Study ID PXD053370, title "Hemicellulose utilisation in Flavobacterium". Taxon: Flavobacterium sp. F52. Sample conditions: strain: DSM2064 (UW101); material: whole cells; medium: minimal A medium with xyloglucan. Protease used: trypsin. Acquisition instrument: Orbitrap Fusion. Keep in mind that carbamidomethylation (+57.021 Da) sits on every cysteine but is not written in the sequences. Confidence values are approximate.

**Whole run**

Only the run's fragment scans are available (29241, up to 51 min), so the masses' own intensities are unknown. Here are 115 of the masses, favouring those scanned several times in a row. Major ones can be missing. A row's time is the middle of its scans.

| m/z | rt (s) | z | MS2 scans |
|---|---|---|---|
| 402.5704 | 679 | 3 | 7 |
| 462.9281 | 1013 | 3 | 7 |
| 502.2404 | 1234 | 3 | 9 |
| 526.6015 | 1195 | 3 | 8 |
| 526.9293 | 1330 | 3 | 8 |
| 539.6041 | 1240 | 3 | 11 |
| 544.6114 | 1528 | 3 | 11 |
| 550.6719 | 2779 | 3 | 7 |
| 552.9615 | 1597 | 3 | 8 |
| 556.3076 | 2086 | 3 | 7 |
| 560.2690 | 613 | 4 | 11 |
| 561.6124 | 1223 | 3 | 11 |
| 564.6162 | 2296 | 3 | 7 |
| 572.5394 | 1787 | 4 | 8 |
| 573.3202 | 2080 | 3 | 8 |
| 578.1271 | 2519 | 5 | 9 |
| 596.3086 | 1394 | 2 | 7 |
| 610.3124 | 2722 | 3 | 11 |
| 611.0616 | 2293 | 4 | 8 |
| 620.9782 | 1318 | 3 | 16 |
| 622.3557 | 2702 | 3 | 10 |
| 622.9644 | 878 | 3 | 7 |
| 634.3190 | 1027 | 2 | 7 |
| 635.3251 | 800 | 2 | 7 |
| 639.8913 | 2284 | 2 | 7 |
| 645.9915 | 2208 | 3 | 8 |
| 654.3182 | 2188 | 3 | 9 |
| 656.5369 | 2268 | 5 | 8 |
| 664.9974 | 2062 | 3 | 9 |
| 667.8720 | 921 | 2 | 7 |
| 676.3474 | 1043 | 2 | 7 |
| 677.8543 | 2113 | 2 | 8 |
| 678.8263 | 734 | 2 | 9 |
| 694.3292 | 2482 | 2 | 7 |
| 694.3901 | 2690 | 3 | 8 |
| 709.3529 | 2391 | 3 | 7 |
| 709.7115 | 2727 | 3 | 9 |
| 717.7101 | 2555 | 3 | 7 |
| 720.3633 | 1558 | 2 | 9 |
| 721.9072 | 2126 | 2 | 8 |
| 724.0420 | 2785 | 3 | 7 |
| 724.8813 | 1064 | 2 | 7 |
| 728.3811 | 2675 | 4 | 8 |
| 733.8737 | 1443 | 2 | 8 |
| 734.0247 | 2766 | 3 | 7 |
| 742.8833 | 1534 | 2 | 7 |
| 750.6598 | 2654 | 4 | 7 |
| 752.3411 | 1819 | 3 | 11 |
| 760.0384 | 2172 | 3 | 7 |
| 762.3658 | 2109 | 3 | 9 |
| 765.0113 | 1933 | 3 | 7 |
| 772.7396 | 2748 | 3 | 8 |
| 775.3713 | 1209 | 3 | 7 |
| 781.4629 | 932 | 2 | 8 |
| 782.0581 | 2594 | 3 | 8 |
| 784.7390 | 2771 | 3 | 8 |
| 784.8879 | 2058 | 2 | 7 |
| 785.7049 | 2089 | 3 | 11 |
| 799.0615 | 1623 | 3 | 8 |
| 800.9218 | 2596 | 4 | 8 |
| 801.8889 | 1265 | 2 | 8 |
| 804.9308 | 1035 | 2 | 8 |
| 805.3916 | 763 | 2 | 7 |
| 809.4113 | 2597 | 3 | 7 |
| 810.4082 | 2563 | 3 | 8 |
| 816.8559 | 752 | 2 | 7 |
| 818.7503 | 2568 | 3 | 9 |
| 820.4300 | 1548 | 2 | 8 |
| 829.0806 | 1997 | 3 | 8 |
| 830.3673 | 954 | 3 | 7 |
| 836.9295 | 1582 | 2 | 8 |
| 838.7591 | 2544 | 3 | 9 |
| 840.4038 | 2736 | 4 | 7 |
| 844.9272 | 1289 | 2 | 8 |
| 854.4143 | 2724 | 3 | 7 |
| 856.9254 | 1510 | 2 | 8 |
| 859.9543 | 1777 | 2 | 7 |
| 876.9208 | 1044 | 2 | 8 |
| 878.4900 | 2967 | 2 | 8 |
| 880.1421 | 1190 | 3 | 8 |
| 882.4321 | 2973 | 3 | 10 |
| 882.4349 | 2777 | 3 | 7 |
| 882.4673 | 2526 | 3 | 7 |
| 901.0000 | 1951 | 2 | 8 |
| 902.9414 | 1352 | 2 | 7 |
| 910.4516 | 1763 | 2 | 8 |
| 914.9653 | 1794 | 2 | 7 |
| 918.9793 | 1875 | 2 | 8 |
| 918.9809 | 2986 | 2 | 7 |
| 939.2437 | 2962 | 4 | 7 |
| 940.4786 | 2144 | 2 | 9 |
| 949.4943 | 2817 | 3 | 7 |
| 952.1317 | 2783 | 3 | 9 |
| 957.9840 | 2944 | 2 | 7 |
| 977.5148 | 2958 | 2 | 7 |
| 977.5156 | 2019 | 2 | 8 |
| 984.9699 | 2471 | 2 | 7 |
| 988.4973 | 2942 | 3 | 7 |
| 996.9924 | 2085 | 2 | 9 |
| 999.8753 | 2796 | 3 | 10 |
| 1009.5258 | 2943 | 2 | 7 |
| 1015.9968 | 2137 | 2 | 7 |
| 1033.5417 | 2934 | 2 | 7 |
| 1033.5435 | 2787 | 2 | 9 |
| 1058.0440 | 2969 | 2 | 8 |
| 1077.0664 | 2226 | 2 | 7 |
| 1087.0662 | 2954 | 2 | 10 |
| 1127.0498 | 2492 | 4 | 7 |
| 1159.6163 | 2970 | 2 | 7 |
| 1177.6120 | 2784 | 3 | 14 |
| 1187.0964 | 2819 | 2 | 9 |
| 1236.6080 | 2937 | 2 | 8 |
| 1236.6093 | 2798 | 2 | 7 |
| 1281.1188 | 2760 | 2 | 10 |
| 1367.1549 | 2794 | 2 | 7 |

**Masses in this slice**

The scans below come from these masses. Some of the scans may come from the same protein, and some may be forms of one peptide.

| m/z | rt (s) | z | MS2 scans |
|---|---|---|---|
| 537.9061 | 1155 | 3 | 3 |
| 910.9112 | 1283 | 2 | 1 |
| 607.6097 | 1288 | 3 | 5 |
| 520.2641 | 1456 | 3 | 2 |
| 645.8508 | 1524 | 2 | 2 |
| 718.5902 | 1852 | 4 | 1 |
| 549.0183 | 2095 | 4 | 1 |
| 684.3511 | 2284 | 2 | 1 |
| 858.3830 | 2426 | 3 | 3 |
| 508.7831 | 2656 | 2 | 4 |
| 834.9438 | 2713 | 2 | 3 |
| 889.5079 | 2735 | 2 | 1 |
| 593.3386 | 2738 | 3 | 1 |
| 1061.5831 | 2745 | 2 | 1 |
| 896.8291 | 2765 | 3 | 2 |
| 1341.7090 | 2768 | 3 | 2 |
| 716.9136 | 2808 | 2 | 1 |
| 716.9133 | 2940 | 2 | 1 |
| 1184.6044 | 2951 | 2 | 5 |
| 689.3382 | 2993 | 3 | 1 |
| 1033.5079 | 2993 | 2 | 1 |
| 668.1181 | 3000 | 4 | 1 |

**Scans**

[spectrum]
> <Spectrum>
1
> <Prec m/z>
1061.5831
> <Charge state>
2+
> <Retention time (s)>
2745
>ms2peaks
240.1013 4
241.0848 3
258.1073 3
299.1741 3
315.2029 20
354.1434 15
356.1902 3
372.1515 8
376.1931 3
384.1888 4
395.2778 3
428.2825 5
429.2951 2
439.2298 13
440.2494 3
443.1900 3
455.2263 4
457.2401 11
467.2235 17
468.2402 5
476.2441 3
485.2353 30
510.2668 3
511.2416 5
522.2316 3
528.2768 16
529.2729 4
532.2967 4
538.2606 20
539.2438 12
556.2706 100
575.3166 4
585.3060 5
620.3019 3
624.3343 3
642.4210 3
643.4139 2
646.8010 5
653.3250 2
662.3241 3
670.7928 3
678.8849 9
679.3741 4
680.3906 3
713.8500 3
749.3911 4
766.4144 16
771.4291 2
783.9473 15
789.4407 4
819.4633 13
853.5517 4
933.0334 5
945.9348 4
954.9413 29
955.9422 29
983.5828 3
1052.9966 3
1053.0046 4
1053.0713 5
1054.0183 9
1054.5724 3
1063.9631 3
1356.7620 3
Annotated peaks: {"315.2029": "y3", "428.2825": "y4", "642.4210": "y6", "983.5828": "y9", "1356.7620": "y12", "678.8849": "y12 2+", "783.9473": "y14 2+", "819.4633": "y15 2+", "933.0334": "y17 2+", "258.1073": "b2", "372.1515": "b3", "485.2353": "b4", "556.2706": "b5", "653.3250": "b6", "766.4144": "b7", "240.1013": "b2-H2O", "241.0848": "b2-NH3", "354.1434": "b3-H2O", "467.2235": "b4-H2O", "538.2606": "b5-H2O", "539.2438": "b5-NH3", "749.3911": "b7-NH3", "457.2401": "a4", "528.2768": "a5", "1053.0713": "precursor-NH3 2+", "356.1902": "int(QNL)"}
Shortlist:
* EQNLAPLPFEMPLTLIPAK 99%

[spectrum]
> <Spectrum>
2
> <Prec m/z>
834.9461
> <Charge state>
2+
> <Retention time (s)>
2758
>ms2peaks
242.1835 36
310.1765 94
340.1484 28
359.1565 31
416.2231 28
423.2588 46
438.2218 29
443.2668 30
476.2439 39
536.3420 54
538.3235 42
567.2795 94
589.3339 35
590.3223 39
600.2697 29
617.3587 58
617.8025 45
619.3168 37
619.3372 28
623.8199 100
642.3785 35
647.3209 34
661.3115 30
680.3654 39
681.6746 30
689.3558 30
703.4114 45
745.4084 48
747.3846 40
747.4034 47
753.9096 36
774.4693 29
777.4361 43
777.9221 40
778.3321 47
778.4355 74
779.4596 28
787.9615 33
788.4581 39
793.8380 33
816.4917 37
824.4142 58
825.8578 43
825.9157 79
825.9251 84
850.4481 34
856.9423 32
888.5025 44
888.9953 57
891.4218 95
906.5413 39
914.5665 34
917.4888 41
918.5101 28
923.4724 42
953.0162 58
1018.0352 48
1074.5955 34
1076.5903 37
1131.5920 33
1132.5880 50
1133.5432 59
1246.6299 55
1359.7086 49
Annotated peaks: {"310.1765": "y2", "423.2588": "y3", "536.3420": "y4", "777.4361": "y12 2+", "778.3321": "b6", "891.4218": "b7", "1133.5432": "b9", "567.2795": "b9 2+", "1246.6299": "b10", "623.8199": "b10 2+", "1359.7086": "b11", "680.3654": "b11 2+", "825.9251": "precursor-H2O 2+"}
Shortlist:
* DRFEETLLELLKY 98%

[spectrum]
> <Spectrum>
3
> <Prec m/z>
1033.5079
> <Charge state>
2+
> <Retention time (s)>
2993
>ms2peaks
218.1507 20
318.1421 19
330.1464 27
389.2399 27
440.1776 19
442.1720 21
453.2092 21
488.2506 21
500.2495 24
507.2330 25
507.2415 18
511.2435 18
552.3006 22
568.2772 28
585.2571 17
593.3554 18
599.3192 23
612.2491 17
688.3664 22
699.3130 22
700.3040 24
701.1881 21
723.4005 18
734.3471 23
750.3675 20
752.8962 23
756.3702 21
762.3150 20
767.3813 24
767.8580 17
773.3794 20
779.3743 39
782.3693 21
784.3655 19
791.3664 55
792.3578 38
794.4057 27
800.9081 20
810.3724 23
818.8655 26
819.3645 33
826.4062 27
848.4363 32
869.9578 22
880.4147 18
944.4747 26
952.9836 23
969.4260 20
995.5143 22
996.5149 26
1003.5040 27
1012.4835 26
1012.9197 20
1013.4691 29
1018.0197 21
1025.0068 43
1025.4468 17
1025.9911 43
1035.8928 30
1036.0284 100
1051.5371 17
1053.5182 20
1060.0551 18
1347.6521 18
Annotated peaks: {"218.1507": "y2", "848.4363": "y8", "750.3675": "b7", "818.8655": "b15 2+", "318.1421": "b3-H2O", "1025.0068": "precursor-NH3 2+", "819.3645": "b15 2+ isotope"}
Shortlist:
* FTSVSIDVTMHSSDEVIAK 60%

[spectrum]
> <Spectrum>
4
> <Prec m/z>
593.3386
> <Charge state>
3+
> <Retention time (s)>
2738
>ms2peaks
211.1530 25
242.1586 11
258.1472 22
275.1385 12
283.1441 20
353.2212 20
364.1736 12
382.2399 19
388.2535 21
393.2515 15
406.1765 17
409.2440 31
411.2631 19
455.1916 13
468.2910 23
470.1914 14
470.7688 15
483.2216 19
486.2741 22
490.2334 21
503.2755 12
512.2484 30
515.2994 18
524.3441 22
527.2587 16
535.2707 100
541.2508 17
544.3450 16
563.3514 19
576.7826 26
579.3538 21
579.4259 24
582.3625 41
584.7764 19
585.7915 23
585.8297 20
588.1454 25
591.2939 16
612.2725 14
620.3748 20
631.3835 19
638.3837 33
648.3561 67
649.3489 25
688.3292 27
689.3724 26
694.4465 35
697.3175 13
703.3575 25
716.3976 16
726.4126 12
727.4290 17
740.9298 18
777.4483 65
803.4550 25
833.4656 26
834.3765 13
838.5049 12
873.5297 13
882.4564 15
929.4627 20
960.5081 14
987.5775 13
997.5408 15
Annotated peaks: {"388.2535": "y3", "777.4483": "y6", "470.7688": "y7 2+", "997.5408": "y8", "740.9298": "y13 2+", "411.2631": "b4", "524.3441": "b5", "694.4465": "b7", "838.5049": "b9", "258.1472": "y2-NH3", "393.2515": "b4-H2O", "563.3514": "b6-H2O"}
Shortlist:
* LSPILGLSGYFEILQK 99%

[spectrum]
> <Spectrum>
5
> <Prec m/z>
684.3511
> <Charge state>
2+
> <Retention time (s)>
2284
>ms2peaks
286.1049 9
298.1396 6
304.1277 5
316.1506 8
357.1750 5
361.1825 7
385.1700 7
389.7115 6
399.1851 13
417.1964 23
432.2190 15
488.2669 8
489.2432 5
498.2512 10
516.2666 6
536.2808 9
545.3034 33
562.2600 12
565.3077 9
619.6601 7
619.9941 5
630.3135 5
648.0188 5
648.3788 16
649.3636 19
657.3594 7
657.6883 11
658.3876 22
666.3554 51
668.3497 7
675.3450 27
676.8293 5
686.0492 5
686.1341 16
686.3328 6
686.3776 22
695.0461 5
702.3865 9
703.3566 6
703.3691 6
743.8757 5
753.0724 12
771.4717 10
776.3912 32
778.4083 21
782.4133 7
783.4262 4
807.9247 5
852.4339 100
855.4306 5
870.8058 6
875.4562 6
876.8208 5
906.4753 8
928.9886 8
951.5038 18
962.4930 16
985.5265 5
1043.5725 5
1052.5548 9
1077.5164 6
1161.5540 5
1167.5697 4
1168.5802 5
Annotated peaks: {"565.3077": "y4", "666.3554": "y5", "852.4339": "y6", "951.5038": "y7", "1052.5548": "y8", "1167.5697": "y9", "316.1506": "b3", "417.1964": "b4", "516.2666": "b5", "298.1396": "b3-H2O", "399.1851": "b4-H2O", "498.2512": "b5-H2O", "488.2669": "a5", "675.3450": "precursor-H2O 2+", "1168.5802": "y9 isotope"}
Shortlist:
* LSDTVWTNYIR 99%

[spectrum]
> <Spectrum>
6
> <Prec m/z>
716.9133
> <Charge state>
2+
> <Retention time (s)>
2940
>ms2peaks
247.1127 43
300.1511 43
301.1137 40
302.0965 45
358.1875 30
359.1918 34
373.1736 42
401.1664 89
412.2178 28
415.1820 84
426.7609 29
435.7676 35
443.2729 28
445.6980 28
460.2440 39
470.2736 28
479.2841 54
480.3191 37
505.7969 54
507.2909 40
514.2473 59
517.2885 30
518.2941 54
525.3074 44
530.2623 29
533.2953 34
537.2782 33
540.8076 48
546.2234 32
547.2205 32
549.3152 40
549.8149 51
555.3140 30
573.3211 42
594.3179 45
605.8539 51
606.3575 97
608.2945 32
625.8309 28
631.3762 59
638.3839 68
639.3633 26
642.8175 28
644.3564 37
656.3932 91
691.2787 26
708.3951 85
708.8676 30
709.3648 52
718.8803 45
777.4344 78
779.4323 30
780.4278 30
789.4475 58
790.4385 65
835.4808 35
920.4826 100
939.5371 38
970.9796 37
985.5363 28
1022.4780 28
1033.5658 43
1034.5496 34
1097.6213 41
Annotated peaks: {"777.4344": "y8", "656.3932": "b6", "525.3074": "b5-H2O", "638.3839": "b6-H2O", "639.3633": "b6-NH3", "939.5371": "b9-H2O", "1097.6213": "b11-H2O", "708.3951": "precursor-NH3 2+"}
Shortlist:
* LLNTTITLSASLVS 60%
Probably mixed in: VDGELMASLGNSIK [z=2] - b4 401.1664, b5 514.2473, y5 518.2941, y6 631.3762, y8 789.4475, y9 920.4826, y10 1033.5658

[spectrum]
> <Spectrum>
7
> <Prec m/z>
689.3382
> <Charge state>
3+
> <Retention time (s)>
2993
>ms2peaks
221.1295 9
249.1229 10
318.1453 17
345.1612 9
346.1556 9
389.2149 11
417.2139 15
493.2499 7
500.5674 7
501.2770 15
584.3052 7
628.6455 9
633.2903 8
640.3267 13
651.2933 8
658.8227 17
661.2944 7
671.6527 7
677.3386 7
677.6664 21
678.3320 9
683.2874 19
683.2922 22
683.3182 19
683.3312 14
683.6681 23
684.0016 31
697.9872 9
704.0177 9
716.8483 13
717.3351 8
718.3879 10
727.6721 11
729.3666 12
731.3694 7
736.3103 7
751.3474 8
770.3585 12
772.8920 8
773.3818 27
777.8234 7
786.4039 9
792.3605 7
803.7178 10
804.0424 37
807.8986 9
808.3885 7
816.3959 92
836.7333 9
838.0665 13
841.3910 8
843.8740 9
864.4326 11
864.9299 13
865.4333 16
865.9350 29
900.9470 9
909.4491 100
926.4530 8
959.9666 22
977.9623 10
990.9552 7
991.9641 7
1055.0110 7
Annotated peaks: {"493.2499": "y9 2+", "658.8227": "y12 2+", "772.8920": "y14 2+", "816.3959": "y15 2+", "865.9350": "y16 2+", "909.4491": "y17 2+", "959.9666": "y18 2+", "249.1229": "b2", "807.8986": "y15-NH3 2+", "900.9470": "y17-NH3 2+", "318.1453": "b3-H2O", "417.2139": "b4-H2O", "221.1295": "a2", "683.3312": "precursor-H2O 3+", "683.6681": "precursor-NH3 3+", "684.0016": "precursor-NH3 3+ isotope"}
Shortlist:
* FTSVSIDVTMHSSDEVIAK 90%

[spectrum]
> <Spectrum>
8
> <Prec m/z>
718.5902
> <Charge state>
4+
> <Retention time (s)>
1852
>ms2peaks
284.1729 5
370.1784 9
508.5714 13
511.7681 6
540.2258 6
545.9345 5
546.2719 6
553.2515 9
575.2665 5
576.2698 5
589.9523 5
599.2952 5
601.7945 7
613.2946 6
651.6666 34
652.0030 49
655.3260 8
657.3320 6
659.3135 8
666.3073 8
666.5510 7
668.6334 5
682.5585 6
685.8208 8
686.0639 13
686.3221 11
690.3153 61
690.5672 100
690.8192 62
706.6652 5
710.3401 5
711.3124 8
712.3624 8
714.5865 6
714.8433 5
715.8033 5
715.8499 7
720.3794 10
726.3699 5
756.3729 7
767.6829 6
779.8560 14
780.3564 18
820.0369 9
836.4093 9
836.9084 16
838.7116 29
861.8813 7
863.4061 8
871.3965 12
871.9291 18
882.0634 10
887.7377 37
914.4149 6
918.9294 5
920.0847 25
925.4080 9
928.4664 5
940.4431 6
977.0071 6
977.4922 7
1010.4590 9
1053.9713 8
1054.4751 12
Annotated peaks: {"284.1729": "y2", "655.3260": "y5", "756.3729": "y6", "871.3965": "y7", "553.2515": "y9 2+", "711.3124": "y12 2+", "779.8560": "y13 2+", "925.4080": "y16 2+", "1010.4590": "y18 2+", "1053.9713": "y19 2+", "767.6829": "y21 3+", "838.7116": "y24 3+", "887.7377": "y25 3+", "920.0847": "y26 3+", "690.3153": "y26 4+", "511.7681": "b11 2+", "657.3320": "b14 2+", "545.9345": "b17 3+", "863.4061": "b25 3+", "370.1784": "y6-NH3 2+", "918.9294": "b19-NH3 2+", "546.2719": "b17 3+ isotope", "690.5672": "y26 4+ isotope", "690.8192": "y26 4+ 2nd isotope", "780.3564": "y13 2+ isotope", "1054.4751": "y19 2+ isotope"}
Shortlist:
* LPFGGVGHSGIGAYHGQMSFDTFSHHK 99%

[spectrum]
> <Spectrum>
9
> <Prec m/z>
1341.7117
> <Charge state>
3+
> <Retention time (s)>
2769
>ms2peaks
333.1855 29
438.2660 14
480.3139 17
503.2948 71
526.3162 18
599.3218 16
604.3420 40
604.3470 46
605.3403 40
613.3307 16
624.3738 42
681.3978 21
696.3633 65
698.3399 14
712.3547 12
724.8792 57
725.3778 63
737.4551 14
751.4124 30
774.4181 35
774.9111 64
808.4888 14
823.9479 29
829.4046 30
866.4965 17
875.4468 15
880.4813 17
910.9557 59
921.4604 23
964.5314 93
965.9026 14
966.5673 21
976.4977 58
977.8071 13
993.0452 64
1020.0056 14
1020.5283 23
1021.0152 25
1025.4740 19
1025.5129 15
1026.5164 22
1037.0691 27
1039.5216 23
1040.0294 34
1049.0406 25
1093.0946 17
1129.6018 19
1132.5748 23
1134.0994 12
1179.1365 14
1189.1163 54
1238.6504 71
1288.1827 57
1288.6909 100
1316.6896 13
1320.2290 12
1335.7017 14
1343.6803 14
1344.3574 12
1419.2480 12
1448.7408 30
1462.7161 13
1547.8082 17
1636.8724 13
Annotated peaks: {"333.1855": "y3", "503.2948": "y5", "604.3420": "y6", "751.4124": "y7", "696.3633": "y13 2+", "1448.7408": "y14", "724.8792": "y14 2+", "1547.8082": "y15", "774.4181": "y15 2+", "823.9479": "y16 2+", "880.4813": "y17 2+", "964.5314": "y19 2+", "993.0452": "y20 2+", "1093.0946": "y22 2+", "1179.1365": "y24 2+", "613.3307": "b7", "829.4046": "b9", "1025.5129": "b11", "1335.7017": "precursor-H2O 3+", "480.3139": "int(PALVV)", "725.3778": "y14 2+ isotope"}
Shortlist:
* VTLGAGNTDPVYTYTLTALSGPALVVGPQTSNLFTGLSAR 90%

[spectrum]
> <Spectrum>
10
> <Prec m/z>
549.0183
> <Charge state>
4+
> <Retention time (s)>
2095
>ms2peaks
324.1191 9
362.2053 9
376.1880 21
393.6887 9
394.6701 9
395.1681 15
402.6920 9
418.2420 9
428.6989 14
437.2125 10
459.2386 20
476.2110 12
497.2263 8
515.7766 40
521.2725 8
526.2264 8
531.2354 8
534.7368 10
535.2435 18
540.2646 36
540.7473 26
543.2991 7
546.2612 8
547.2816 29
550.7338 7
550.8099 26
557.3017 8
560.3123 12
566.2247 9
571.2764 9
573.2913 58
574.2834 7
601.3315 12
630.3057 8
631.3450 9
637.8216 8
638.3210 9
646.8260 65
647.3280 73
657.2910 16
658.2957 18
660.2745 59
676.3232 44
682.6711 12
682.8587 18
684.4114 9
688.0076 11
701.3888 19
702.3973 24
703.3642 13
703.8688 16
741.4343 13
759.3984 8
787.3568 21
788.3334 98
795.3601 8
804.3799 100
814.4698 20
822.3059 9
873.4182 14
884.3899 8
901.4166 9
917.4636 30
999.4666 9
Annotated peaks: {"418.2420": "y3", "547.2816": "y4", "676.3232": "y5", "804.3799": "y6", "402.6920": "y6 2+", "917.4636": "y7", "459.2386": "y7 2+", "515.7766": "y8 2+", "573.2913": "y9 2+", "646.8260": "y10 2+", "703.3642": "y11 2+", "688.0076": "y16 3+", "531.2354": "b4", "660.2745": "b5", "788.3334": "b6", "394.6701": "b6 2+", "901.4166": "b7", "787.3568": "y6-NH3", "393.6887": "y6-H2O 2+", "637.8216": "y10-H2O 2+", "884.3899": "b7-NH3", "873.4182": "a7", "376.1880": "int(IFD)", "638.3210": "y10-H2O 2+ isotope", "647.3280": "y10 2+ isotope", "703.8688": "y11 2+ isotope"}
Shortlist:
* MQRDEQIFDLIQEEKDR 99%

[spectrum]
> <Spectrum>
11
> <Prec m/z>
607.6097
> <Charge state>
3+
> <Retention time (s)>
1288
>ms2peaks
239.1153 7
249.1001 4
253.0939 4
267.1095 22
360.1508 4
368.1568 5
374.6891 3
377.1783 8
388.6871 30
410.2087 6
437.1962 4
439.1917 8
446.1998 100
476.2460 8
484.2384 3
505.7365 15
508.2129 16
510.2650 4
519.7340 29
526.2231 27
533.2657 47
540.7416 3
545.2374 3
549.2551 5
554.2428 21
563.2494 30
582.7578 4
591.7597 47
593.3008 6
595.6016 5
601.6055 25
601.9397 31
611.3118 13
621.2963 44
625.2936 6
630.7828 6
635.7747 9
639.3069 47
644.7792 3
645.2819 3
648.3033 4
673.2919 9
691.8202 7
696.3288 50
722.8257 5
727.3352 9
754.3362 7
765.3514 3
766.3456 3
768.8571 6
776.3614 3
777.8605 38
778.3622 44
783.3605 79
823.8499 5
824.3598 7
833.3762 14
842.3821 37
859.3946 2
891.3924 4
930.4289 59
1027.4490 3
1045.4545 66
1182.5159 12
Annotated peaks: {"377.1783": "y3", "476.2460": "y4", "533.2657": "y5", "696.3288": "y6", "783.3605": "y7", "930.4289": "y8", "1045.4545": "y9", "1182.5159": "y10", "591.7597": "y10 2+", "648.3033": "y11 2+", "691.8202": "y12 2+", "727.3352": "y13 2+", "777.8605": "y14 2+", "842.3821": "y15 2+", "267.1095": "b2", "368.1568": "b3", "439.1917": "b4", "526.2231": "b5", "639.3069": "b6", "776.3614": "b7", "388.6871": "b7 2+", "891.3924": "b8", "446.1998": "b8 2+", "519.7340": "b9 2+", "563.2494": "b10 2+", "644.7792": "b11 2+", "673.2919": "b12 2+", "722.8257": "b13 2+", "766.3456": "b14 2+", "823.8499": "b15 2+", "360.1508": "y3-NH3", "765.3514": "y7-H2O", "1027.4490": "y9-H2O", "582.7578": "y10-H2O 2+", "768.8571": "y14-H2O 2+", "833.3762": "y15-H2O 2+", "249.1001": "b2-H2O", "508.2129": "b5-H2O", "621.2963": "b6-H2O", "437.1962": "b8-H2O 2+", "554.2428": "b10-H2O 2+", "635.7747": "b11-H2O 2+", "239.1153": "a2", "611.3118": "a6", "601.6055": "precursor-H2O 3+", "601.9397": "precursor-NH3 3+", "253.0939": "int(HD)", "645.2819": "b11 2+ isotope", "778.3622": "y14 2+ isotope"}
Shortlist:
* HETASIHDFSYGVSDR 99%

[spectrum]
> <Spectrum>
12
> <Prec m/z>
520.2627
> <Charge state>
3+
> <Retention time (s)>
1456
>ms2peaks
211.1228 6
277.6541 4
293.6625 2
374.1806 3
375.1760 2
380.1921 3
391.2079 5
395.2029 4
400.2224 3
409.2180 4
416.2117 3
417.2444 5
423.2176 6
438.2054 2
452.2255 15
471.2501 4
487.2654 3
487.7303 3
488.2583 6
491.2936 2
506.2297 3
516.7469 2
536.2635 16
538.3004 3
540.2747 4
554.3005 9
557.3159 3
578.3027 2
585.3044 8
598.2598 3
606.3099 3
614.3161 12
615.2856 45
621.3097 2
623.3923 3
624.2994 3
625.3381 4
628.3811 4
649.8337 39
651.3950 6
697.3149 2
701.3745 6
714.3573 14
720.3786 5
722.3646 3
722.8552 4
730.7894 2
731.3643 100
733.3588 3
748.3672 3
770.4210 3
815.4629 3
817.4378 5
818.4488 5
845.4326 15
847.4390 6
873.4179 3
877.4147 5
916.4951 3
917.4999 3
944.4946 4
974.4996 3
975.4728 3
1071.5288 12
Annotated peaks: {"395.2029": "y3", "452.2255": "y4", "615.2856": "y5", "714.3573": "y6", "877.4147": "y7", "1071.5288": "y9", "536.2635": "y9 2+", "614.3161": "y10 2+", "649.8337": "y11 2+", "731.3643": "y12 2+", "488.2583": "b4", "585.3044": "b5", "845.4326": "b7", "423.2176": "b7 2+", "944.4946": "b8", "598.2598": "y5-NH3", "722.8552": "y12-NH3 2+", "557.3159": "a5", "817.4378": "a7", "916.4951": "a8", "391.2079": "int(YAR)"}
Shortlist:
* PYARPPYVYGGYR 99%

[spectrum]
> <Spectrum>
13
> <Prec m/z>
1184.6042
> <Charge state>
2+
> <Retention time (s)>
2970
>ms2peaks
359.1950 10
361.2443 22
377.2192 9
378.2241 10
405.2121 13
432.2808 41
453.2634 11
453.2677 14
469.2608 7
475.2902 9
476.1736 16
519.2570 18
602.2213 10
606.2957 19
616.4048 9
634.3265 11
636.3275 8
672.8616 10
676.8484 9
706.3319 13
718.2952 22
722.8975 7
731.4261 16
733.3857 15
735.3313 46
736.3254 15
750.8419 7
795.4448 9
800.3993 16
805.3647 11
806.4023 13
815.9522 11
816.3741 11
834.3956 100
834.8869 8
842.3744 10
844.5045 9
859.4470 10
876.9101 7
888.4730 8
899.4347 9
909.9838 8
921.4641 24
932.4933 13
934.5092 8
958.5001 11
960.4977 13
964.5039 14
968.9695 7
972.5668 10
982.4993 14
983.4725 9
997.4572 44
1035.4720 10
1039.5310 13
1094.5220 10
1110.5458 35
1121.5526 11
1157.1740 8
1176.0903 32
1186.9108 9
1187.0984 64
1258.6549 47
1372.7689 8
Annotated peaks: {"361.2443": "y3", "432.2808": "y4", "616.4048": "y6", "731.4261": "y7", "844.5045": "y8", "972.5668": "y9", "1258.6549": "y12", "982.4993": "y18 2+", "405.2121": "b4", "519.2570": "b5", "606.2957": "b6", "735.3313": "b7", "834.3956": "b8", "997.4572": "b9", "1110.5458": "b10", "718.2952": "b7-NH3", "816.3741": "b8-H2O", "377.2192": "a4", "806.4023": "a8", "1176.0903": "precursor-NH3 2+"}
Shortlist:
* GAYINSEVYIGDNQLDALATIK 99%

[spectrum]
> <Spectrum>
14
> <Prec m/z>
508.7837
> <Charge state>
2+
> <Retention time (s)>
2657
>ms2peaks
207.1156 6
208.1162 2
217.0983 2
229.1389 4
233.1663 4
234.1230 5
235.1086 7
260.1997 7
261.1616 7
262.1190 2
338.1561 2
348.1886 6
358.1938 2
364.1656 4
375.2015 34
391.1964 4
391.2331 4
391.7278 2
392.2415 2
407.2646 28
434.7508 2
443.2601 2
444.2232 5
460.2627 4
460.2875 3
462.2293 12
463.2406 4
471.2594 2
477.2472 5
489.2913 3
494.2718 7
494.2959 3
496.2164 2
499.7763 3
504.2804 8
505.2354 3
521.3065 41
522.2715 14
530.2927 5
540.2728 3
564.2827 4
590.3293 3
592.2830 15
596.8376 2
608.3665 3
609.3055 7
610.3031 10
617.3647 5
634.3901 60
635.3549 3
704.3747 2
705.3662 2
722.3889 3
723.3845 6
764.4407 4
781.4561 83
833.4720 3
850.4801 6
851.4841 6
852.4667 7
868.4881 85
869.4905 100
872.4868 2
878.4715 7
Annotated peaks: {"260.1997": "y2", "407.2646": "y3", "521.3065": "y4", "261.1616": "y4 2+", "634.3901": "y5", "781.4561": "y6", "391.2331": "y6 2+", "868.4881": "y7", "434.7508": "y7 2+", "235.1086": "b2", "609.3055": "b5", "504.2804": "y4-NH3", "617.3647": "y5-NH3", "764.4407": "y6-NH3", "850.4801": "y7-H2O", "217.0983": "b2-H2O", "364.1656": "b3-H2O", "477.2472": "b4-H2O", "592.2830": "b5-NH3", "207.1156": "a2", "499.7763": "precursor-NH3 2+", "234.1230": "int(NF-CO)", "262.1190": "int(NF)", "348.1886": "int(SFL)", "375.2015": "int(FLN)", "522.2715": "int(FLNF)", "610.3031": "b5 isotope", "851.4841": "y7-H2O isotope", "869.4905": "y7 isotope"}
Shortlist:
* FSFLNFLK selected as M+1 90%

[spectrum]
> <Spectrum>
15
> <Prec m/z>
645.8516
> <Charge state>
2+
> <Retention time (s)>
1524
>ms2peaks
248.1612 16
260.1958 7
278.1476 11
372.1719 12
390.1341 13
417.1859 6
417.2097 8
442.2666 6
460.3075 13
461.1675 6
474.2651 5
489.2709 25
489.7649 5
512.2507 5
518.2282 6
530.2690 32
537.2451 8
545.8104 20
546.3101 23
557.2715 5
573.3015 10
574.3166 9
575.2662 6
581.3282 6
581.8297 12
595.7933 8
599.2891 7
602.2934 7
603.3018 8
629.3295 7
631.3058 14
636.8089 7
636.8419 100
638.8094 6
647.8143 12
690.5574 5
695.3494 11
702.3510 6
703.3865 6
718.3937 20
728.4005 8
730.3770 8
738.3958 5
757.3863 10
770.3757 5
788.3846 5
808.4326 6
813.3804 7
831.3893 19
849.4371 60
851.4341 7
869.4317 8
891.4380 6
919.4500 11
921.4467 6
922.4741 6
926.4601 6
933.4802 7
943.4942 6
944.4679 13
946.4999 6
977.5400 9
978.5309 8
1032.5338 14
Annotated peaks: {"248.1612": "y2", "460.3075": "y4", "718.3937": "y6", "849.4371": "y7", "977.5400": "y8", "489.2709": "y8 2+", "545.8104": "y9 2+", "581.3282": "y10 2+", "442.2666": "b4", "573.3015": "b5", "702.3510": "b6", "831.3893": "b7", "944.4679": "b8", "278.1476": "b5-H2O 2+", "813.3804": "b7-H2O", "926.4601": "b8-H2O", "636.8419": "precursor-H2O 2+", "390.1341": "int(MEE)", "518.2282": "int(KMEE)", "546.3101": "y9 2+ isotope"}
Shortlist:
* EALKMEELVTK 99%

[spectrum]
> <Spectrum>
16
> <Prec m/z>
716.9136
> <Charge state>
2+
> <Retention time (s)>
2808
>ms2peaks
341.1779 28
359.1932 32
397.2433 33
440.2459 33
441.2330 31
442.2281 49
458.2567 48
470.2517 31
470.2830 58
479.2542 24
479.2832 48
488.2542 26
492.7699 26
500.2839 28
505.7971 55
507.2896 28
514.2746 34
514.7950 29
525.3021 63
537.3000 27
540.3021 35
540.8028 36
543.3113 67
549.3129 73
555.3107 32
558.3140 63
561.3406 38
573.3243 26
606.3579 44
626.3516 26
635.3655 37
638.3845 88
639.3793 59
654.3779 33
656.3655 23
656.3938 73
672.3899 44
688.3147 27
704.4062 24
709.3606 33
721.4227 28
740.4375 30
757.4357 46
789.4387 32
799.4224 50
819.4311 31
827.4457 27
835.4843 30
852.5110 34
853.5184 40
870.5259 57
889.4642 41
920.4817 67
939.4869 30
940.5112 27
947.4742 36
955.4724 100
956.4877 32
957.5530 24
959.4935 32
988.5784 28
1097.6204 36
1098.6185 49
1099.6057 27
Annotated peaks: {"543.3113": "b5", "656.3938": "b6", "757.4357": "b7", "870.5259": "b8", "957.5530": "b9", "458.2567": "y5-H2O", "525.3021": "b5-H2O", "638.3845": "b6-H2O", "852.5110": "b8-H2O", "1097.6204": "b11-H2O", "359.1932": "int(LSAS)", "1098.6185": "b11-H2O isotope"}
Shortlist:
* LLNTTITLSASLVS 90%

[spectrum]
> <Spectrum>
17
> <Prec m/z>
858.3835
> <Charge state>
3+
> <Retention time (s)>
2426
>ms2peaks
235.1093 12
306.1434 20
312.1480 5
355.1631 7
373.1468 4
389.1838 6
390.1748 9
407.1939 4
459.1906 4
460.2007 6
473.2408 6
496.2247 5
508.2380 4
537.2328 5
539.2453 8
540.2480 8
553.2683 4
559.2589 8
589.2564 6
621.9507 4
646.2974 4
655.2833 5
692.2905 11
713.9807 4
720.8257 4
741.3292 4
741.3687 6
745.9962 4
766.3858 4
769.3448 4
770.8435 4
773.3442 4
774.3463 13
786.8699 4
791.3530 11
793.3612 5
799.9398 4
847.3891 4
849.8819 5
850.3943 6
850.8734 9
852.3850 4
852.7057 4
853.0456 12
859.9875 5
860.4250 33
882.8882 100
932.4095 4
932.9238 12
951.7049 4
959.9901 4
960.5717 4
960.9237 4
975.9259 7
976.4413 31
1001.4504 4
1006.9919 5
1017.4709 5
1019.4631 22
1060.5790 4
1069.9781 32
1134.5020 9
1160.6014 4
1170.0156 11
Annotated peaks: {"540.2480": "y4", "655.2833": "y5", "496.2247": "y8 2+", "589.2564": "y9 2+", "882.8882": "y14 2+", "932.4095": "y15 2+", "975.9259": "y16 2+", "1019.4631": "y17 2+", "1069.9781": "y18 2+", "1170.0156": "y20 2+", "235.1093": "b2", "306.1434": "b3", "1134.5020": "b20 2+", "774.3463": "y6-H2O", "692.2905": "b7-H2O", "791.3530": "b8-H2O", "1017.4709": "b10-H2O", "852.3850": "precursor-H2O 3+", "852.7057": "precursor-NH3 3+", "473.2408": "int(VPEF)"}
Shortlist:
* YAAETSSVPEFVDWQAHDFSMR 99%

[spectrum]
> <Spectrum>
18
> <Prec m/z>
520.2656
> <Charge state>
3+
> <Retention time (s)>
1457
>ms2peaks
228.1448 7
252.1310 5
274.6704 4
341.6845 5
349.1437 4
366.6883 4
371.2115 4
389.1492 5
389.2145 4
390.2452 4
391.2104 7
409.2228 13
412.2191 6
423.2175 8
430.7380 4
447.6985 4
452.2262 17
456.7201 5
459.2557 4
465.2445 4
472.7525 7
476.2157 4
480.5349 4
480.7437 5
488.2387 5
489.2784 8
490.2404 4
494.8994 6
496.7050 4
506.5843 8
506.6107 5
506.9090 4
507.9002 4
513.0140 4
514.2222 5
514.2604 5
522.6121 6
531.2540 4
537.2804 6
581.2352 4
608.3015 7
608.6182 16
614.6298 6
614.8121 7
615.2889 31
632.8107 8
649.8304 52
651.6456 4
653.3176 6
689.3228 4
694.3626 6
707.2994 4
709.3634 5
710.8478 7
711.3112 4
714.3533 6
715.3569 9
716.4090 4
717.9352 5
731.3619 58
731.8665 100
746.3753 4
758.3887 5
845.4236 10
The same precursor as scan 12 and at about the same time. The peaks in common include that scan's b7, b7 2+, y4, y5, y6, y11 2+ and y12 2+.
Annotated peaks: {"452.2262": "y4", "615.2889": "y5", "714.3533": "y6", "649.8304": "y11 2+", "731.3619": "y12 2+", "341.6845": "b6 2+", "845.4236": "b7", "423.2175": "b7 2+", "472.7525": "b8 2+", "514.2604": "precursor-H2O 3+", "731.8665": "y12 2+ isotope"}
Shortlist:
* PYARPPYVYGGYR 99%

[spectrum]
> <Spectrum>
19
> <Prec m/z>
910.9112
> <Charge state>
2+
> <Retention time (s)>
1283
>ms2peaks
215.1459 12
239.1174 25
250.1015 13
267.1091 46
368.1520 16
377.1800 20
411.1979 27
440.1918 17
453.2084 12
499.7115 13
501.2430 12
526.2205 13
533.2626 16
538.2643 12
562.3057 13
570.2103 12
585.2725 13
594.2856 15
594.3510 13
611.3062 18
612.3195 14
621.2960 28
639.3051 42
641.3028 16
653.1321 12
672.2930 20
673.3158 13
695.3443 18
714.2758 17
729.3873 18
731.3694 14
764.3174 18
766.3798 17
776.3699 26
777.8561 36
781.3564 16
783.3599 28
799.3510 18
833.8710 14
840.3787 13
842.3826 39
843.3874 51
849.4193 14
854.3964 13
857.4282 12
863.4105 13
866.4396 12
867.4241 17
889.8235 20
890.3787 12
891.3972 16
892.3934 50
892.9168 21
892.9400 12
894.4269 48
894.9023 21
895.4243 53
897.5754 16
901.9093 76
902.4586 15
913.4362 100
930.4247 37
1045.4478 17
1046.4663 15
The same neutral mass as scan 11, in a different charge state and at about the same time. Shared peaks include that scan's b8, y3, y5, y7, y8, y9, y14 2+ and y15 2+.
Annotated peaks: {"377.1800": "y3", "533.2626": "y5", "783.3599": "y7", "930.4247": "y8", "1045.4478": "y9", "777.8561": "y14 2+", "842.3826": "y15 2+", "267.1091": "b2", "368.1520": "b3", "526.2205": "b5", "639.3051": "b6", "776.3699": "b7", "891.3972": "b8", "833.8710": "y15-NH3 2+", "621.2960": "b6-H2O", "239.1174": "a2", "611.3062": "a6", "901.9093": "precursor-H2O 2+", "453.2084": "int(SIHD)"}
Shortlist:
* HETASIHDFSYGVSDR 99%

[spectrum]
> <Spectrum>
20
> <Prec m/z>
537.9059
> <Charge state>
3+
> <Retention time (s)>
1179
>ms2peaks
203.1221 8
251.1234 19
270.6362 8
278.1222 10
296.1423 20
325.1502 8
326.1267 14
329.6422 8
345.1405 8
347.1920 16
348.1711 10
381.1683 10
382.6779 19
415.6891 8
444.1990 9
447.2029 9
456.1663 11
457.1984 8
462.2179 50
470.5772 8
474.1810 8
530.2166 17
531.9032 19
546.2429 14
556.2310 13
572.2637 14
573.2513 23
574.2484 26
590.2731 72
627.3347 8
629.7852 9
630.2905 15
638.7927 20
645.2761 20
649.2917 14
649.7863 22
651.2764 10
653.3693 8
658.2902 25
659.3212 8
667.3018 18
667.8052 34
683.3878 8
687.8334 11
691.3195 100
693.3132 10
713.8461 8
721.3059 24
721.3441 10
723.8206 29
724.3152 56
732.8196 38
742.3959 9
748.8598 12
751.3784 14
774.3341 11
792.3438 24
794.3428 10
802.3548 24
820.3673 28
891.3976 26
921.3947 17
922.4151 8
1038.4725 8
Annotated peaks: {"347.1920": "y3", "462.2179": "y4", "590.2731": "y5", "691.3195": "y6", "820.3673": "y7", "891.3976": "y8", "1038.4725": "y9", "638.7927": "y11 2+", "667.3018": "y12 2+", "732.8196": "y13 2+", "574.2484": "b5", "721.3059": "b6", "792.3438": "b7", "921.3947": "b8", "572.2637": "y5-H2O", "573.2513": "y5-NH3", "802.3548": "y7-H2O", "629.7852": "y11-H2O 2+", "630.2905": "y11-NH3 2+", "658.2902": "y12-H2O 2+", "723.8206": "y13-H2O 2+", "556.2310": "b5-H2O", "774.3341": "b7-H2O", "251.1234": "a2", "693.3132": "a6", "531.9032": "precursor-H2O 3+", "326.1267": "int(MGH)", "345.1405": "int(TQD)", "474.1810": "int(ETQD)"}
Shortlist:
* FMGHTFAETQDEAK 99%

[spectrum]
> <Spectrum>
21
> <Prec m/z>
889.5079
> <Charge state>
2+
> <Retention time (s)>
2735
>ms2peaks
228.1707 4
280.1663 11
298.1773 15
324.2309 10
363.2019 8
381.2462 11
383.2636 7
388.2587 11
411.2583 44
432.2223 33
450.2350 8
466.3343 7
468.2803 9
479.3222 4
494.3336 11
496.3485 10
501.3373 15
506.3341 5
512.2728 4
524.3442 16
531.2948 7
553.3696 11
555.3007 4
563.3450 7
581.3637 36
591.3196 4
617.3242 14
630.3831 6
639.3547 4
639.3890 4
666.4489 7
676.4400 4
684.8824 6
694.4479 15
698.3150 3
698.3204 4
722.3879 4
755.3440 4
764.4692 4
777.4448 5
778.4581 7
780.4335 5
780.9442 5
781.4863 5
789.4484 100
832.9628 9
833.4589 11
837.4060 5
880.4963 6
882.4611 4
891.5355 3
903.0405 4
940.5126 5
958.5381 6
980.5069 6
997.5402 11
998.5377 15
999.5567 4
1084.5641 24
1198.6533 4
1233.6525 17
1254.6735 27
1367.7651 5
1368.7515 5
The same neutral mass as scan 4, in a different charge state and at about the same time. Recurring here: scan 4's b4, b5, b7, y3, y6 and y8.
Annotated peaks: {"388.2587": "y3", "501.3373": "y4", "630.3831": "y5", "777.4448": "y6", "940.5126": "y7", "997.5402": "y8", "1084.5641": "y9", "1254.6735": "y11", "1367.7651": "y12", "789.4484": "y14 2+", "832.9628": "y15 2+", "298.1773": "b3", "411.2583": "b4", "524.3442": "b5", "581.3637": "b6", "694.4479": "b7", "781.4863": "b8", "980.5069": "y8-NH3", "780.4335": "y14-H2O 2+", "780.9442": "y14-NH3 2+", "280.1663": "b3-H2O", "506.3341": "b5-H2O", "563.3450": "b6-H2O", "676.4400": "b7-H2O", "383.2636": "a4", "496.3485": "a5", "553.3696": "a6", "880.4963": "precursor-H2O 2+", "381.2462": "int(PILG)", "494.3336": "int(PILGL)", "833.4589": "y15 2+ isotope"}
Shortlist:
* LSPILGLSGYFEILQK 99%

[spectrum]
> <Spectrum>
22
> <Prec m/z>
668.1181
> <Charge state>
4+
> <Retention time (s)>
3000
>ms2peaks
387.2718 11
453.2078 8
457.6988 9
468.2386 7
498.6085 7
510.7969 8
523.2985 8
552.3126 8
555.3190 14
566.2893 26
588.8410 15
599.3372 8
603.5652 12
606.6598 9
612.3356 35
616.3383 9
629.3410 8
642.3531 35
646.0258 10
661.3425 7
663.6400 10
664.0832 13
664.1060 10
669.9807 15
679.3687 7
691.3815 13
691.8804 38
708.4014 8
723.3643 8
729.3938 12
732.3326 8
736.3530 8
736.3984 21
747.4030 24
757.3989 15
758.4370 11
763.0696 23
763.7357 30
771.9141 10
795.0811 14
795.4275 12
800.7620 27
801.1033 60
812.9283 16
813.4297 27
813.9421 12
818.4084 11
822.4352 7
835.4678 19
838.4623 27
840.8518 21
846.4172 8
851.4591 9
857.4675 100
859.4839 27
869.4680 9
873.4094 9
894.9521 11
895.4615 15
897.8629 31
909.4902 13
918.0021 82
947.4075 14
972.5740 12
Annotated peaks: {"387.2718": "y3", "758.4370": "y6", "859.4839": "y7", "972.5740": "y8", "555.3190": "y9 2+", "642.3531": "y11 2+", "691.8804": "y12 2+", "812.9283": "y14 2+", "869.4680": "y15 2+", "918.0021": "y16 2+", "612.3356": "y16 3+", "729.3938": "y19 3+", "763.0696": "y20 3+", "800.7620": "y21 3+", "838.4623": "y22 3+", "857.4675": "y23 3+", "599.3372": "b6", "736.3984": "b7", "835.4678": "b8", "523.2985": "b10 2+", "747.4030": "y13-NH3 2+", "909.4902": "y16-NH3 2+", "771.9141": "b15-H2O 2+", "708.4014": "a7", "453.2078": "int(TDHV)", "552.3126": "int(PLNQV)", "801.1033": "y21 3+ isotope", "813.4297": "y14 2+ isotope"}
Shortlist:
* VGLLTDHVPLNQVSSHLTEELIVR 99%

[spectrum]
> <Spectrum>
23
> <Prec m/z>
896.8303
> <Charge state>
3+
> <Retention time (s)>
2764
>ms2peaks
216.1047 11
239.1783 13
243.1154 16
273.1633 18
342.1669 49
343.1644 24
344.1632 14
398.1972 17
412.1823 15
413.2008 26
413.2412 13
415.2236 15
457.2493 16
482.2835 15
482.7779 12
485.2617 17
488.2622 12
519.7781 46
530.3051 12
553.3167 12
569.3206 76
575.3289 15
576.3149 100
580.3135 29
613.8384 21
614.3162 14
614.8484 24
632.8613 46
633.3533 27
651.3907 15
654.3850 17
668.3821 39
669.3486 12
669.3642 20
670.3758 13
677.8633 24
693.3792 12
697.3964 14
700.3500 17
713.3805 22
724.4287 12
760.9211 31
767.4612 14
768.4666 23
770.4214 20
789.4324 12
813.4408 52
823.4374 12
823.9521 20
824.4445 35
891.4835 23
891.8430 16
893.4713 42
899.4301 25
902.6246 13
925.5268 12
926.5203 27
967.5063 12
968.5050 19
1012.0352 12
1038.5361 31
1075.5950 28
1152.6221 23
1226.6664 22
Annotated peaks: no ion series assigned
Shortlist: no peptide assigned

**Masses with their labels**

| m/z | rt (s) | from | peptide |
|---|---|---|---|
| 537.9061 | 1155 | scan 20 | FMGHTFAETQDEAK |
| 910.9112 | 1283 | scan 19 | HETASIHDFSYGVSDR |
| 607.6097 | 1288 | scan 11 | HETASIHDFSYGVSDR |
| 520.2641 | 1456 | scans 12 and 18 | PYARPPYVYGGYR |
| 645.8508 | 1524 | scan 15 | EALKMEELVTK |
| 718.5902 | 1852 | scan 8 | LPFGGVGHSGIGAYHGQMSFDTFSHHK |
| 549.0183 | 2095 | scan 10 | MQRDEQIFDLIQEEKDR |
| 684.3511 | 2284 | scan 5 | LSDTVWTNYIR |
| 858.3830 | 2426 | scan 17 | YAAETSSVPEFVDWQAHDFSMR |
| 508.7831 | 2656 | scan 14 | FSFLNFLK selected as M+1 |
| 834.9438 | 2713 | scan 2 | DRFEETLLELLKY |
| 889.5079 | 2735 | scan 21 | LSPILGLSGYFEILQK |
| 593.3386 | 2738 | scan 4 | LSPILGLSGYFEILQK |
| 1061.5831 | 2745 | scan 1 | EQNLAPLPFEMPLTLIPAK |
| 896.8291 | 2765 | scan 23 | no label |
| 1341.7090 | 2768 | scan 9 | VTLGAGNTDPVYTYTLTALSGPALVVGPQTSNLFTGLSAR |
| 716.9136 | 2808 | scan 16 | LLNTTITLSASLVS |
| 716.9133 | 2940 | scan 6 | LLNTTITLSASLVS (uncertain) |
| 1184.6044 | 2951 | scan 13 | GAYINSEVYIGDNQLDALATIK |
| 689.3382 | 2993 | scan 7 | FTSVSIDVTMHSSDEVIAK |
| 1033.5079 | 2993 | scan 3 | FTSVSIDVTMHSSDEVIAK (uncertain) |
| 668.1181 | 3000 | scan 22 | VGLLTDHVPLNQVSSHLTEELIVR |